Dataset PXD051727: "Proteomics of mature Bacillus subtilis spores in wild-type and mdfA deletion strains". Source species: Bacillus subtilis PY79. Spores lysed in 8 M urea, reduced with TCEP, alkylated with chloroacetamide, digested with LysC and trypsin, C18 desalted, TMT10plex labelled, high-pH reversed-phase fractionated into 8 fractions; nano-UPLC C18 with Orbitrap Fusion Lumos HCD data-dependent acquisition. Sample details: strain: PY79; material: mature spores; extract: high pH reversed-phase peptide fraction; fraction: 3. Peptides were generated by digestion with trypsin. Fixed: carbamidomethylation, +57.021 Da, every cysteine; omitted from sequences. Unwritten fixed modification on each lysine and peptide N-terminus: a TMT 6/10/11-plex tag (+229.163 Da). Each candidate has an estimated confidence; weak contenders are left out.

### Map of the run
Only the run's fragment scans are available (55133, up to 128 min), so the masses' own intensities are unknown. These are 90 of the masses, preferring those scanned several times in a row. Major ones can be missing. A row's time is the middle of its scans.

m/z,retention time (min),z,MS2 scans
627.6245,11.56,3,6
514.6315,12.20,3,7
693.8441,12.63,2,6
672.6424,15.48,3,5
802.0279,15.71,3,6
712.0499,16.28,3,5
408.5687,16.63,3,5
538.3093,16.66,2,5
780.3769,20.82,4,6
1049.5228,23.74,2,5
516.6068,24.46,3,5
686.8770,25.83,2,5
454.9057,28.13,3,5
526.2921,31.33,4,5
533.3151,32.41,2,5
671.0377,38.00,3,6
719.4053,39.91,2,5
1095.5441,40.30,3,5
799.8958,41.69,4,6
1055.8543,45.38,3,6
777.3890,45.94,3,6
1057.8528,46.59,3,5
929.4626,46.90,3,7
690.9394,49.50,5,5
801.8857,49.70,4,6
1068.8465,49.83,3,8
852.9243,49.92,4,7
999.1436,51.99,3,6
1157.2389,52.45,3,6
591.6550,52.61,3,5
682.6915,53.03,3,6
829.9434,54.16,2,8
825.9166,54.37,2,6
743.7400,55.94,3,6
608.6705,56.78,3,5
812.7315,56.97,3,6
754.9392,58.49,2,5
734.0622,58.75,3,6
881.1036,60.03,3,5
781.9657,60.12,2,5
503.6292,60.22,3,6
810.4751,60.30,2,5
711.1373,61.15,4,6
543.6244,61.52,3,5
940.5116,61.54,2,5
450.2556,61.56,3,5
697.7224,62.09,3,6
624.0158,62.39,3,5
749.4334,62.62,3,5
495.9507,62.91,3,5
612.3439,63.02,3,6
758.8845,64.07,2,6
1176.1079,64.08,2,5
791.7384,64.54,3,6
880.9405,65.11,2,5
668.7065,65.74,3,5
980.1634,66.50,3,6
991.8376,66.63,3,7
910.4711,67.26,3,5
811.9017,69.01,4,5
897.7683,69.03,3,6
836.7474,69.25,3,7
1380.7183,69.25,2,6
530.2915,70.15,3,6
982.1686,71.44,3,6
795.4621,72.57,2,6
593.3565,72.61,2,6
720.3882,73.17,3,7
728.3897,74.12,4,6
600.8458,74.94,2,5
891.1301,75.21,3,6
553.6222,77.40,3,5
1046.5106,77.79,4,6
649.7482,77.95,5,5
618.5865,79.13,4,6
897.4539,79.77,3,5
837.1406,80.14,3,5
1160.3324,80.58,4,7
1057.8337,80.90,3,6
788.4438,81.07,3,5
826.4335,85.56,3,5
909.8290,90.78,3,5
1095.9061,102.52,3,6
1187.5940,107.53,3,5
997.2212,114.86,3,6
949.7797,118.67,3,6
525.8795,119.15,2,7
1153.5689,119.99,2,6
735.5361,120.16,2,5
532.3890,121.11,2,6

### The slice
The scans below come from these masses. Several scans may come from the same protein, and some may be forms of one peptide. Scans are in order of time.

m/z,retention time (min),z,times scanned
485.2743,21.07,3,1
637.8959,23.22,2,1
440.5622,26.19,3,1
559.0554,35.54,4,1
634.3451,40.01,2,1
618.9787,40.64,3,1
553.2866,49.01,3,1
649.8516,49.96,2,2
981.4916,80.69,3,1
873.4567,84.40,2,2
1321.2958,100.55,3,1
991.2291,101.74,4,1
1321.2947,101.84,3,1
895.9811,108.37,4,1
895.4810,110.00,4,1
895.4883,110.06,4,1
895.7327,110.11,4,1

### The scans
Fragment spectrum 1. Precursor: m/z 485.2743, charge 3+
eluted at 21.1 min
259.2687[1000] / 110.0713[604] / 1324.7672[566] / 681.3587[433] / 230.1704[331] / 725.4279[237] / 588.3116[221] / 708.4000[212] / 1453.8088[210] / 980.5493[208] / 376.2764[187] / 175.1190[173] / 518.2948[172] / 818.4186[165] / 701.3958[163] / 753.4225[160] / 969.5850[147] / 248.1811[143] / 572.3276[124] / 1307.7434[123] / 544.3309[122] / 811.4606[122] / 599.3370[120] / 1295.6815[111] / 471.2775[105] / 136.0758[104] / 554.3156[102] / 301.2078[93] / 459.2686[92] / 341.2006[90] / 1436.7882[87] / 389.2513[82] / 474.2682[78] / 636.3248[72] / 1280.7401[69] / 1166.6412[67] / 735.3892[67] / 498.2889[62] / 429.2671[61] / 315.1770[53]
ID: RETHINLGRE (90%)
Assignments: y4 = 474.2682; y5 +N = 588.3116; y6 +I = 701.3958; b4 = 753.4225; b6 +IN = 980.5493; b2-17 = 498.2889; b3-17 = 599.3370; a4 = 725.4279; precursor = 1453.8088; immonium H = 110.0713; tag ion = 230.1704
Probable second peptide in the scan: AM[Oxidation]STHYETLR (3+, m/z 485.25): y1 = 175.1190; y3 = 389.2513; y4 = 518.2948; b4 = 636.3248; y5 = 681.3587; y6 = 818.4186

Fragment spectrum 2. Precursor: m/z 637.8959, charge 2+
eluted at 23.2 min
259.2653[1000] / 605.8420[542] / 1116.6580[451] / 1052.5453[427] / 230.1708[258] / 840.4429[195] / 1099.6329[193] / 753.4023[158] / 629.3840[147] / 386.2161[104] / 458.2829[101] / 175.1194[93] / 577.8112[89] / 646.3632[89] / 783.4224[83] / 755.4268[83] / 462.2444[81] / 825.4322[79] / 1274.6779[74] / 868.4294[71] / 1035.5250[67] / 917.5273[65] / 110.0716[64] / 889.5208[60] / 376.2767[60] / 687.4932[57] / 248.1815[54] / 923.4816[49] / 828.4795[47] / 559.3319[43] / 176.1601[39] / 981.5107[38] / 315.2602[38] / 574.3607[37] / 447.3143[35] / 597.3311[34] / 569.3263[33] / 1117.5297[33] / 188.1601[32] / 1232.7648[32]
ID: RAEIEAK (90%)
Assignments: y1 +K = 376.2767; y2 +A = 447.3143; y6 = 889.5208; b5 = 828.4795; y3-17 = 559.3319; b3-17 = 569.3263; precursor-17^2 = 629.3840; tag ion = 230.1708

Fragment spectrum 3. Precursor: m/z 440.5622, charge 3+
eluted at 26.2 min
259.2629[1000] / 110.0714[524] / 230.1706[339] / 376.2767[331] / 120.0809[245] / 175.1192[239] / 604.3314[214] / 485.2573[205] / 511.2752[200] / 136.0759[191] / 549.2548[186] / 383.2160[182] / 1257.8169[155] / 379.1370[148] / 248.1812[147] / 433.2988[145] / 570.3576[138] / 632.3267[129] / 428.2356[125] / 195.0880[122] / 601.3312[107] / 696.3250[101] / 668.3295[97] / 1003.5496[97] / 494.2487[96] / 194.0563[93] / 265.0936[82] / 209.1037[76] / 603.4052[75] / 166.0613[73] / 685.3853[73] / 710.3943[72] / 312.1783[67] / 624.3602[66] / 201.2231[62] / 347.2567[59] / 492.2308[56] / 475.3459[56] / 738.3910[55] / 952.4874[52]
ID: M[Oxidation]N[Deamidated]GFIQAHR (99%)
Assignments: y1 +R = 175.1192; y2 +H = 312.1783; y3 +A = 383.2160; y4 +Q = 511.2752; y5 +I = 624.3602; b2 +M[Oxidation]N[Deamidated] = 492.2308; b3 +G = 549.2548; b4 +F = 696.3250; y4-17 = 494.2487; b2-64 = 428.2356; b3-64 = 485.2573; b4-64 = 632.3267; a4 = 668.3295; immonium H = 110.0714; immonium F = 120.0809; tag ion = 230.1706

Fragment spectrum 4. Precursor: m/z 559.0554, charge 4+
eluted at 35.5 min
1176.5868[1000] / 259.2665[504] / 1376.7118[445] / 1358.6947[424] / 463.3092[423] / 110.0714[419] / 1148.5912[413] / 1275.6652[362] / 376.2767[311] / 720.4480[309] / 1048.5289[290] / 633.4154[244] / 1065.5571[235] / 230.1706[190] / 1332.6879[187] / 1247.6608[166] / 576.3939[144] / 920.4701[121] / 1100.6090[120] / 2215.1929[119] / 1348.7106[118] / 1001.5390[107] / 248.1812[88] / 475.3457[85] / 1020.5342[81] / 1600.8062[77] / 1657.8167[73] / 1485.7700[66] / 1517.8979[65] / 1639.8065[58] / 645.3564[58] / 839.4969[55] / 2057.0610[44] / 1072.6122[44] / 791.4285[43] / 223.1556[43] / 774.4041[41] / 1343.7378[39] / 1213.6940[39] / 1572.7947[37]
ID: ERFEEQQVTHSGISK (99%)
Assignments: y1 +K = 376.2767; y2 +S = 463.3092; y3 +I = 576.3939; y4 +G = 633.4154; y5 +S = 720.4480; b4 = 791.4285; b5 +E = 920.4701; b6 +Q = 1048.5289; b7 +Q = 1176.5868; b8 +V = 1275.6652; b9 +T = 1376.7118; b11 +HS = 1600.8062; b12 +G = 1657.8167; y2-18^2 = 223.1556; y6-18 = 839.4969; b3-17 = 645.3564; b4-17 = 774.4041; b9-18 = 1358.6947; b12-18 = 1639.8065; a6 = 1020.5342; a7 = 1148.5912; a8 = 1247.6608; a9 = 1348.7106; a11 = 1572.7947; immonium H = 110.0714; tag ion = 230.1706

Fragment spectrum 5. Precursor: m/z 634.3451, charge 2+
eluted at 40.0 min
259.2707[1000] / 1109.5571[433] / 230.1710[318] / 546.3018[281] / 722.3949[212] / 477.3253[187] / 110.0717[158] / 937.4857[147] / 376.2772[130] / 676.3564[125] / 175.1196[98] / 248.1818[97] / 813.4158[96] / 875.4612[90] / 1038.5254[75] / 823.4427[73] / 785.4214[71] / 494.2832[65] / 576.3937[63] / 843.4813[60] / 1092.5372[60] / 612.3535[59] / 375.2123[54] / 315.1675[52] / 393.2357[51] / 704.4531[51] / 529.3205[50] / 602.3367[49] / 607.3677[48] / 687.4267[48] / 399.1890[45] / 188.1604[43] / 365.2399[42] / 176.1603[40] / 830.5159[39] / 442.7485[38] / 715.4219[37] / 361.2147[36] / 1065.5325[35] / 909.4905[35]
ID: YTLDTNVGR (99%)
Assignments: y1 +R = 175.1196; y5 = 546.3018; y8 +TLD = 875.4612; b1 +Y = 393.2357; b2 +T = 494.2832; b3 +L = 607.3677; b4 +D = 722.3949; b5 +T = 823.4427; b6 +N = 937.4857; a1 = 365.2399; a6 = 909.4905; int. TNV = 315.1675; tag ion = 230.1710

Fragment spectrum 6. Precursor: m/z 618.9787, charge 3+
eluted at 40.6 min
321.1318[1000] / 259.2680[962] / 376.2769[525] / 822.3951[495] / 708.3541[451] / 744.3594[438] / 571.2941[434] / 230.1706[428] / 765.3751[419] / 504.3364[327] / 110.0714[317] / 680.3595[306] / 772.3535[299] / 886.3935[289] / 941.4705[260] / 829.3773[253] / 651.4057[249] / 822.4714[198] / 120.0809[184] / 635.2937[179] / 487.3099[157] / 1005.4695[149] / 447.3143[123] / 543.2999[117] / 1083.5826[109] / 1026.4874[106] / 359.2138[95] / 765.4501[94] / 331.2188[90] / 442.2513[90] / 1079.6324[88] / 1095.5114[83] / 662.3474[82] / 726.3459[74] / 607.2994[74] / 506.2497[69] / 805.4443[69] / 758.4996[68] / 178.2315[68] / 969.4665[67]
ID: EM[Oxidation]EHGGFGNFQK (99%)
Assignments: y1 +K = 376.2769; y2 +Q = 504.3364; y3 +F = 651.4057; y4 +N = 765.4501; y5 +G = 822.4714; y8 +GGF = 1083.5826; b1 +E = 359.2138; b2 +M[Oxidation] = 506.2497; b3 +E = 635.2937; b4 +H = 772.3535; b5 +G = 829.3773; b6 +G = 886.3935; y2-17 = 487.3099; y5-17 = 805.4443; b2-64 = 442.2513; b3-64 = 571.2941; b4-64 = 708.3541; b5-64 = 765.3751; b6-64 = 822.3951; b7-64 = 969.4665; b8-64 = 1026.4874; a1 = 331.2188; a3 = 607.2994; a4 = 744.3594; immonium H = 110.0714; immonium F = 120.0809; tag ion = 230.1706

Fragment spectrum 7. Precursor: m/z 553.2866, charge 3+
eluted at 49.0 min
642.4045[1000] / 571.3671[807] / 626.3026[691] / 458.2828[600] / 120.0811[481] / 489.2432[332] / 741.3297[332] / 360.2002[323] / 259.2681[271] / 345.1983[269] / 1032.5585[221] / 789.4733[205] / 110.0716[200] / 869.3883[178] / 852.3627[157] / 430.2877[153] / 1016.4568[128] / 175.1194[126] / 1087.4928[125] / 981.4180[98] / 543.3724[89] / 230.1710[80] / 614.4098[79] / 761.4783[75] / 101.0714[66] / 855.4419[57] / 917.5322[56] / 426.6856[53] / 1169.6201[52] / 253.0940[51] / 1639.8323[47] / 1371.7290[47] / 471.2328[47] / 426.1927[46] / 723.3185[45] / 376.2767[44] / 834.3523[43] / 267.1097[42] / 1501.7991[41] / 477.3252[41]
ID: DILAFQDHEGQR (99%)
Assignments: y1 +R = 175.1194; y3 +GQ = 360.2002; y4 +E = 489.2432; y5 +H = 626.3026; y6 +D = 741.3297; y7 +Q = 869.3883; y8 +F = 1016.4568; y9 +A = 1087.4928; b1 +D = 345.1983; b2 +I = 458.2828; b3 +L = 571.3671; b4 +A = 642.4045; b5 +F = 789.4733; b6 +Q = 917.5322; b7 +D = 1032.5585; b8 +H = 1169.6201; y4-18 = 471.2328; y6-18 = 723.3185; y7-17 = 852.3627; y7-18^2 = 426.1927; y7-17^2 = 426.6856; a2 = 430.2877; a3 = 543.3724; a4 = 614.4098; a5 = 761.4783; int. DH = 253.0940; int. HE = 267.1097; immonium Q = 101.0714; immonium H = 110.0716; immonium F = 120.0811; tag ion = 230.1710

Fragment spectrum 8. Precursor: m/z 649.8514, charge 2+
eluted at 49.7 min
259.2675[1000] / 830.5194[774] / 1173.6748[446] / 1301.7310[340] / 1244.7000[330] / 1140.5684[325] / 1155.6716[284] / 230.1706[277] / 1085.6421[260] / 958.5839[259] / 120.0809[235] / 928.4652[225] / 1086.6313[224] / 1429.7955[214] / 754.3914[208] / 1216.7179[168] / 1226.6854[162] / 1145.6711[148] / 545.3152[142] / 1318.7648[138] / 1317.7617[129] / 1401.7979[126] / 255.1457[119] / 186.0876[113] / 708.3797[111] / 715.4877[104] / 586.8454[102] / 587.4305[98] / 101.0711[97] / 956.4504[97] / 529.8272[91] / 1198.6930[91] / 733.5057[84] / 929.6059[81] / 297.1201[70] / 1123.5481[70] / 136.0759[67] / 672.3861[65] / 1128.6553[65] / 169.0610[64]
ID: ISDYYGVPR (90%)
Assignments: y6 = 754.3914; y8 +SD = 956.4504; b3 +ISD = 545.3152; b4 +Y = 708.3797; b6 +YG = 928.4652; y2-17 = 255.1457; immonium Y = 136.0759; tag ion = 230.1706

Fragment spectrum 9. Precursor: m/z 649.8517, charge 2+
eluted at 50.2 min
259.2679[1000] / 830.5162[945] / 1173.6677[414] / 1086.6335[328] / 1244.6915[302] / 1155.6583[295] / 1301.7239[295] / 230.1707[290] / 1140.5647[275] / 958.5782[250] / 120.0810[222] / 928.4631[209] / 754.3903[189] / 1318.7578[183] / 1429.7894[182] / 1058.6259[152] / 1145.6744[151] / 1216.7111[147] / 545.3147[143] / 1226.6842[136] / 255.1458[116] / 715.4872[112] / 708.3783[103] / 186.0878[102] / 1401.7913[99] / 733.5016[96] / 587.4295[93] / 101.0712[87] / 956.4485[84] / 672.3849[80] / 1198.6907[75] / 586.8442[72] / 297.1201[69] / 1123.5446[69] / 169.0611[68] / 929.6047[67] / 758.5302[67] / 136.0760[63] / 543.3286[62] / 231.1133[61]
The same precursor as scan 8. Recurring here: that scan's b3, b4, b6, y6 and y8.
ID: ISDYYGVPR (90%)
Assignments: y6 = 754.3903; y8 +SD = 956.4485; b3 +ISD = 545.3147; b4 +Y = 708.3783; b6 +YG = 928.4631; y2-17 = 255.1458; immonium Y = 136.0760; tag ion = 230.1707

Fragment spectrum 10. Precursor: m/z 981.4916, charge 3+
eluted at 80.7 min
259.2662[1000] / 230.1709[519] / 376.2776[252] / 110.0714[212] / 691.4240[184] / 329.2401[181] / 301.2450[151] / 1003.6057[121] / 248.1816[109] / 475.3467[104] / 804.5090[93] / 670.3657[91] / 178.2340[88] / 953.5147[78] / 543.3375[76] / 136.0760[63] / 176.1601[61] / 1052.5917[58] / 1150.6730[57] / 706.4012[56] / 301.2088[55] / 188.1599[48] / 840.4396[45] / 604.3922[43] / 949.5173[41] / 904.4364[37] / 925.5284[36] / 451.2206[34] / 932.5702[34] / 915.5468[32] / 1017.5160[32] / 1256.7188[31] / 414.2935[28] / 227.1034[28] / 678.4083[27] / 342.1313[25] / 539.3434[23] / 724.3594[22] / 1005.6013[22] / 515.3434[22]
ID: VPEDM[Oxidation]SIVGYDDSHFAQISEVK via the M+2 peak (99%)
Assignments: y1 +K = 376.2776; y2 +V = 475.3467; y3 +E = 604.3922; y4 +S = 691.4240; y5 +I = 804.5090; y6 +Q = 932.5702; y7 +A = 1003.6057; y8 +F = 1150.6730; b1 +V = 329.2401; b4 +PED = 670.3657; b6 +M[Oxidation]S = 904.4364; b7 +I = 1017.5160; y6-17 = 915.5468; b6-64 = 840.4396; b7-64 = 953.5147; b8-64 = 1052.5917; a1 = 301.2450; int. PE = 227.1034; int. PED = 342.1313; immonium H = 110.0714; immonium Y = 136.0760; tag ion = 230.1709

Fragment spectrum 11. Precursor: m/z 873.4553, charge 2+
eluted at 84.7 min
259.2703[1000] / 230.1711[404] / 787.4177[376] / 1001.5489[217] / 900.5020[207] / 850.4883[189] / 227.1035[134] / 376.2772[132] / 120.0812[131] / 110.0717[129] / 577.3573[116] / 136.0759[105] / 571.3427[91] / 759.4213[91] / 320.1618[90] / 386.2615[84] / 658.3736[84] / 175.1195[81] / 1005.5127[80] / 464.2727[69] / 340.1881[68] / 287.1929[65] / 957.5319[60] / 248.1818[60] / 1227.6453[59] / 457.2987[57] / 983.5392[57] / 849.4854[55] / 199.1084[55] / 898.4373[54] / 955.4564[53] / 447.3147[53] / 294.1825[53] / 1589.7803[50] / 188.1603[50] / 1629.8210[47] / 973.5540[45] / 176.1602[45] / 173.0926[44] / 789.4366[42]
ID: GYQFGDGIYEVIR (90%)
Assignments: y1 +R = 175.1195; y7 = 849.4854; b1 +G = 287.1929; immonium F = 120.0812; immonium Y = 136.0759; tag ion = 230.1711

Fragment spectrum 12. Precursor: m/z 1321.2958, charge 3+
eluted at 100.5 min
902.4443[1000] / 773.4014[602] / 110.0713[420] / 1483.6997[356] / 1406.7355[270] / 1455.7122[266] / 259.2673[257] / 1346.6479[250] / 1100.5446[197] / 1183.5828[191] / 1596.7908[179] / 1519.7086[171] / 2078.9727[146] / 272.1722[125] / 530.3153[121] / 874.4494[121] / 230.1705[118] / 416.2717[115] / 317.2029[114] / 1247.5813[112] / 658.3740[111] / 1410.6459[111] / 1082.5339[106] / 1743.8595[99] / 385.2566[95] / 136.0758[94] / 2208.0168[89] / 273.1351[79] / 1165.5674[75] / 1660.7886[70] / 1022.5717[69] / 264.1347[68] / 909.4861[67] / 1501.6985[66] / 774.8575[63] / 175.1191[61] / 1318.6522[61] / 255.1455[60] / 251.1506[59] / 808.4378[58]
ID: SVNQDEPTM[Oxidation]YHLFYGDEVANPGTELTFFEIPR (99%)
Assignments: y1 +R = 175.1191; y2 +P = 272.1722; y3 +I = 385.2566; y6 +FFE = 808.4378; y7 +T = 909.4861; y8 +L = 1022.5717; y12 = 1406.7355; b1 +S = 317.2029; b2 +V = 416.2717; b3 +N = 530.3153; b4 +Q = 658.3740; b5 +D = 773.4014; b6 +E = 902.4443; b8 +PT = 1100.5446; b9 +M[Oxidation] = 1247.5813; b10 +Y = 1410.6459; b12 +HL = 1660.7886; y2-17 = 255.1455; b8-18 = 1082.5339; b9-64 = 1183.5828; b10-64 = 1346.6479; b11-64 = 1483.6997; b12-64 = 1596.7908; b13-64 = 1743.8595; b16-64 = 2078.9727; b17-64 = 2208.0168; a6 = 874.4494; int. HL = 251.1506; immonium H = 110.0713; immonium Y = 136.0758; tag ion = 230.1705

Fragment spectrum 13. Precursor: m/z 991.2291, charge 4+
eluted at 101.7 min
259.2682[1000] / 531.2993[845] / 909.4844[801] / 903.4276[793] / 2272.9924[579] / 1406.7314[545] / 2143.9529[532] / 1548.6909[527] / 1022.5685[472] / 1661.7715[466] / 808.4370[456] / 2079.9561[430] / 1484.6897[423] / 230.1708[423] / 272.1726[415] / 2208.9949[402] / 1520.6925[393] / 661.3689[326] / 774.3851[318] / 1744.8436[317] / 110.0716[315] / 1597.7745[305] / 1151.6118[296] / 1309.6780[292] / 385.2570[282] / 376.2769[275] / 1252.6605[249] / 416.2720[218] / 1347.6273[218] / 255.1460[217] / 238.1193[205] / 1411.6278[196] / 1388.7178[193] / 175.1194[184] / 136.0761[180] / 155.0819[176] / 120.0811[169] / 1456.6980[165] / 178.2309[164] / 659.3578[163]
The same neutral mass as scan 12, in a different charge state. Shared peaks include that scan's b2, y1, y2, y3, y6, y7, y8 and y12.
ID: SVNQDEPTM[Oxidation]YHLFYGDEVANPGTELTFFEIPR (90%)
Assignments: y1 +R = 175.1194; y2 +P = 272.1726; y3 +I = 385.2570; y5 +FE = 661.3689; y6 +F = 808.4370; y7 +T = 909.4844; y8 +L = 1022.5685; y9 +E = 1151.6118; y10 +T = 1252.6605; y11 +G = 1309.6780; y12 +P = 1406.7314; b2 +SV = 416.2720; y2-17 = 255.1460; y12-18 = 1388.7178; immonium H = 110.0716; immonium F = 120.0811; immonium Y = 136.0761; tag ion = 230.1708

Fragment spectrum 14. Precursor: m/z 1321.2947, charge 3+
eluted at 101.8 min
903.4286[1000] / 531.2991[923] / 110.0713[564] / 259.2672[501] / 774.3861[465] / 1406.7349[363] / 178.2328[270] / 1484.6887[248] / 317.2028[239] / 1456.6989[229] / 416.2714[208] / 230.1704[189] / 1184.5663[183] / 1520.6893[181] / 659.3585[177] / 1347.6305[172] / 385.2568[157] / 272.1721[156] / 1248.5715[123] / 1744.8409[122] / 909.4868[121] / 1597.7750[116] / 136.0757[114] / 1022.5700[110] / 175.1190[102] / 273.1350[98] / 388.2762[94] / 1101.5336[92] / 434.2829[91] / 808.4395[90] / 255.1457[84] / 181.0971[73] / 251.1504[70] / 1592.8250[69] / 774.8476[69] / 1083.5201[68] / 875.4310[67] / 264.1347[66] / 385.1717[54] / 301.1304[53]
The same precursor as scan 12. Recurring here: scan 12's b2, y1, y2, y3, y6, y7, y8 and y12.
ID: SVNQDEPTM[Oxidation]YHLFYGDEVANPGTELTFFEIPR (90%)
Assignments: y1 +R = 175.1190; y2 +P = 272.1721; y3 +I = 385.2568; y6 +FFE = 808.4395; y7 +T = 909.4868; y8 +L = 1022.5700; y12 = 1406.7349; b1 +S = 317.2028; b2 +V = 416.2714; y2-17 = 255.1457; b8-17 = 1083.5201; a2 = 388.2762; int. PGTE = 385.1717; immonium H = 110.0713; immonium Y = 136.0757; tag ion = 230.1704

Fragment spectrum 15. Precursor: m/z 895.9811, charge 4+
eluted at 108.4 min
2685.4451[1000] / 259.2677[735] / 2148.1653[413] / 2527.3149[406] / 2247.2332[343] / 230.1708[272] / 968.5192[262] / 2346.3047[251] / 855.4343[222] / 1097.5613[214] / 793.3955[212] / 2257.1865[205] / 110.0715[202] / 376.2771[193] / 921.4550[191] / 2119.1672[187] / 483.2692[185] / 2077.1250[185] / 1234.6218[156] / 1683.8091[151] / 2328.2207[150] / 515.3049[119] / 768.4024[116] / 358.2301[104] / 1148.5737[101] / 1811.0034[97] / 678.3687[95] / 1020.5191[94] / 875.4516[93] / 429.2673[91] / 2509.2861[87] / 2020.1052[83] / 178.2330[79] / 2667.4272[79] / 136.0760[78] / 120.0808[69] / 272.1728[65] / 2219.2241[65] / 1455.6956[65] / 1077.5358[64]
ID: N[Deamidated]GLYDQVTGILKEEGAVVHELSGVEPNPR via the M+1 peak (85%)
Assignments: y2 +PR = 272.1728; y4 +PN = 483.2692; y7 +GVE = 768.4024; y8 +S = 855.4343; y9 +L = 968.5192; y10 +E = 1097.5613; y11 +H = 1234.6218; b3 +N[Deamidated]GL = 515.3049; b4 +Y = 678.3687; b5 +D = 793.3955; b6 +Q = 921.4550; b7 +V = 1020.5191; b14 = 2020.1052; b15 +G = 2077.1250; b16 +A = 2148.1653; b17 +V = 2247.2332; b18 +V = 2346.3047; immonium H = 110.0715; immonium Y = 136.0760; tag ion = 230.1708

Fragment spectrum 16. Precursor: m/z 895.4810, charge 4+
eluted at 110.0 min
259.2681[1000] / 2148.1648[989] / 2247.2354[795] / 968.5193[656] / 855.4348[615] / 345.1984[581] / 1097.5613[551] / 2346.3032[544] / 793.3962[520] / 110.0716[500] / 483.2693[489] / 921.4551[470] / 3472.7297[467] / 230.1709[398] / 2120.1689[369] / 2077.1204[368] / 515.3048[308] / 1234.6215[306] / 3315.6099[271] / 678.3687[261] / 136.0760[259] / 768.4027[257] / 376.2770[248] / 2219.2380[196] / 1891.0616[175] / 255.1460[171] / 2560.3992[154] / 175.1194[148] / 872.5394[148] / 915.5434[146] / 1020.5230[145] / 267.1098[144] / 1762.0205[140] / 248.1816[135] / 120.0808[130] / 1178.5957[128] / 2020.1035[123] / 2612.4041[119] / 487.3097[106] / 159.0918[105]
ID: NGLYDQVTGILKEEGAVVHELSGVEPNPR (90%)
Assignments: y1 +R = 175.1194; y4 +PNP = 483.2693; y7 +GVE = 768.4027; y8 +S = 855.4348; y9 +L = 968.5193; y10 +E = 1097.5613; y11 +H = 1234.6215; y22 = 2560.3992; y2-17 = 255.1460; immonium H = 110.0716; immonium Y = 136.0760; tag ion = 230.1709

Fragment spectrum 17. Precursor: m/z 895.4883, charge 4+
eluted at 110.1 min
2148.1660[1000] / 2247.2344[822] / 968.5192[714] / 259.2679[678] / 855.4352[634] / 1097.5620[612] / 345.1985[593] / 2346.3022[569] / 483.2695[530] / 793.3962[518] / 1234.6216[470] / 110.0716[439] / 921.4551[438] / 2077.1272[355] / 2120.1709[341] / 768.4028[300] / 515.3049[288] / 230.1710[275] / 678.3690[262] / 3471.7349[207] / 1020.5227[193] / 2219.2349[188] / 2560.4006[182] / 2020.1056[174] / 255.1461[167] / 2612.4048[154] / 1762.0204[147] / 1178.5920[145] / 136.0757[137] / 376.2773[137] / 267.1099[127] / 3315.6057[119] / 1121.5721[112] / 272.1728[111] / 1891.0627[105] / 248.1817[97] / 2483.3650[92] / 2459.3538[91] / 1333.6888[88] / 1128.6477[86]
The same precursor as scan 16 and at about the same time. The peaks in common include scan 16's y4, y7, y8, y9, y10, y11 and y22.
ID: NGLYDQVTGILKEEGAVVHELSGVEPNPR (90%)
Assignments: y2 +PR = 272.1728; y4 +PN = 483.2695; y7 +GVE = 768.4028; y8 +S = 855.4352; y9 +L = 968.5192; y10 +E = 1097.5620; y11 +H = 1234.6216; y12 +V = 1333.6888; y21 = 2459.3538; y22 +T = 2560.4006; y2-17 = 255.1461; immonium H = 110.0716; immonium Y = 136.0757; tag ion = 230.1710

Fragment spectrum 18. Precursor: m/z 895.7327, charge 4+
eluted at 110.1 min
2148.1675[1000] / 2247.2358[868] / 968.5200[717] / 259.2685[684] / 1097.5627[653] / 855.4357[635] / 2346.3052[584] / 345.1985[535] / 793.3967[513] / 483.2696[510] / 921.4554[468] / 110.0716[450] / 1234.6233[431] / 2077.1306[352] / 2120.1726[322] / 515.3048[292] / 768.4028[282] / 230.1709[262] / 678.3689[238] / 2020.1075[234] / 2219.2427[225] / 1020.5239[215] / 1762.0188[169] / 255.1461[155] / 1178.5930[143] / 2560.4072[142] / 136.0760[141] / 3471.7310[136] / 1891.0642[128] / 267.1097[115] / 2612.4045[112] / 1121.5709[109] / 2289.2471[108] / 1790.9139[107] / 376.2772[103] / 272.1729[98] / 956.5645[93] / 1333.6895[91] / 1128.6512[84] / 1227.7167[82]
Compared with scan 17, this peptide measures about 0.98 Da heavier. Shared peaks include that scan's y4, y7, y8, y9, y10, y11, y12 and y22.
ID: N[Deamidated]GLYDQVTGILKEEGAVVHELSGVEPNPR (99%)
Assignments: y2 +PR = 272.1729; y4 +PN = 483.2696; y7 +GVE = 768.4028; y8 +S = 855.4357; y9 +L = 968.5200; y10 +E = 1097.5627; y11 +H = 1234.6233; y12 +V = 1333.6895; y19 = 2289.2471; y22 +TGI = 2560.4072; b1 +N[Deamidated] = 345.1985; b3 +GL = 515.3048; b4 +Y = 678.3689; b5 +D = 793.3967; b6 +Q = 921.4554; b7 +V = 1020.5239; b8 +T = 1121.5709; b9 +G = 1178.5930; b12 +ILK = 1762.0188; b13 +E = 1891.0642; b14 +E = 2020.1075; b15 +G = 2077.1306; b16 +A = 2148.1675; b17 +V = 2247.2358; b18 +V = 2346.3052; b20 +HE = 2612.4045; y2-17 = 255.1461; a16 = 2120.1726; a17 = 2219.2427; int. HE = 267.1097; immonium H = 110.0716; immonium Y = 136.0760; tag ion = 230.1709

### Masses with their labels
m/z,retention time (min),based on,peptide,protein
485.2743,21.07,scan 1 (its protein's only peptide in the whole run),RETHINLGRE,ywqK (rests on one peptide)
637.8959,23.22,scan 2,RAEIEAK,mhqA
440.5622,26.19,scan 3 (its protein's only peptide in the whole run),M[Oxidation]N[Deamidated]GFIQAHR,araR (rests on one peptide)
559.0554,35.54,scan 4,ERFEEQQVTHSGISK,mhqA
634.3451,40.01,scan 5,YTLDTNVGR,yugK
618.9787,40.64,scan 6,EM[Oxidation]EHGGFGNFQK,yugK
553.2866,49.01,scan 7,DILAFQDHEGQR,mhqA
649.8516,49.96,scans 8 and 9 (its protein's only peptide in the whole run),ISDYYGVPR,yitU (rests on one peptide)
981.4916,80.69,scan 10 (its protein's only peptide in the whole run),VPEDM[Oxidation]SIVGYDDSHFAQISEVK via the M+2 peak,araR (rests on one peptide)
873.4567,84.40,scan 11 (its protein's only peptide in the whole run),GYQFGDGIYEVIR,dat (rests on one peptide)
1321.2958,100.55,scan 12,SVNQDEPTM[Oxidation]YHLFYGDEVANPGTELTFFEIPR,mhqA
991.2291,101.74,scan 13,SVNQDEPTM[Oxidation]YHLFYGDEVANPGTELTFFEIPR,mhqA
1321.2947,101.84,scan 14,SVNQDEPTM[Oxidation]YHLFYGDEVANPGTELTFFEIPR,mhqA
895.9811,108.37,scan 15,N[Deamidated]GLYDQVTGILKEEGAVVHELSGVEPNPR via the M+1 peak,yugK
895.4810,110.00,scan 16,NGLYDQVTGILKEEGAVVHELSGVEPNPR,yugK
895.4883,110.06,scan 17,NGLYDQVTGILKEEGAVVHELSGVEPNPR,yugK
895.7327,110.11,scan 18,N[Deamidated]GLYDQVTGILKEEGAVVHELSGVEPNPR,yugK

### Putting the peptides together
- Scans 2, 4, 7, 12, 13 and 14: 4 peptides of Putative ring-cleaving dioxygenase MhqA (mhqA, O34689). These scans cover residues 35-66, 95-109, 114-125 and 305-311 of its 316 residues.
- Scans 3 and 10: 2 peptides of Arabinose metabolism transcriptional repressor (araR, P96711). These scans cover residues 219-227 and 291-312 of its 362 residues.
- Scans 5, 6, 15, 16, 17 and 18: 3 peptides of Probable NADH-dependent butanol dehydrogenase 2 (yugK, O05240). These scans cover residues 45-73, 295-303 and 365-376 of its 390 residues.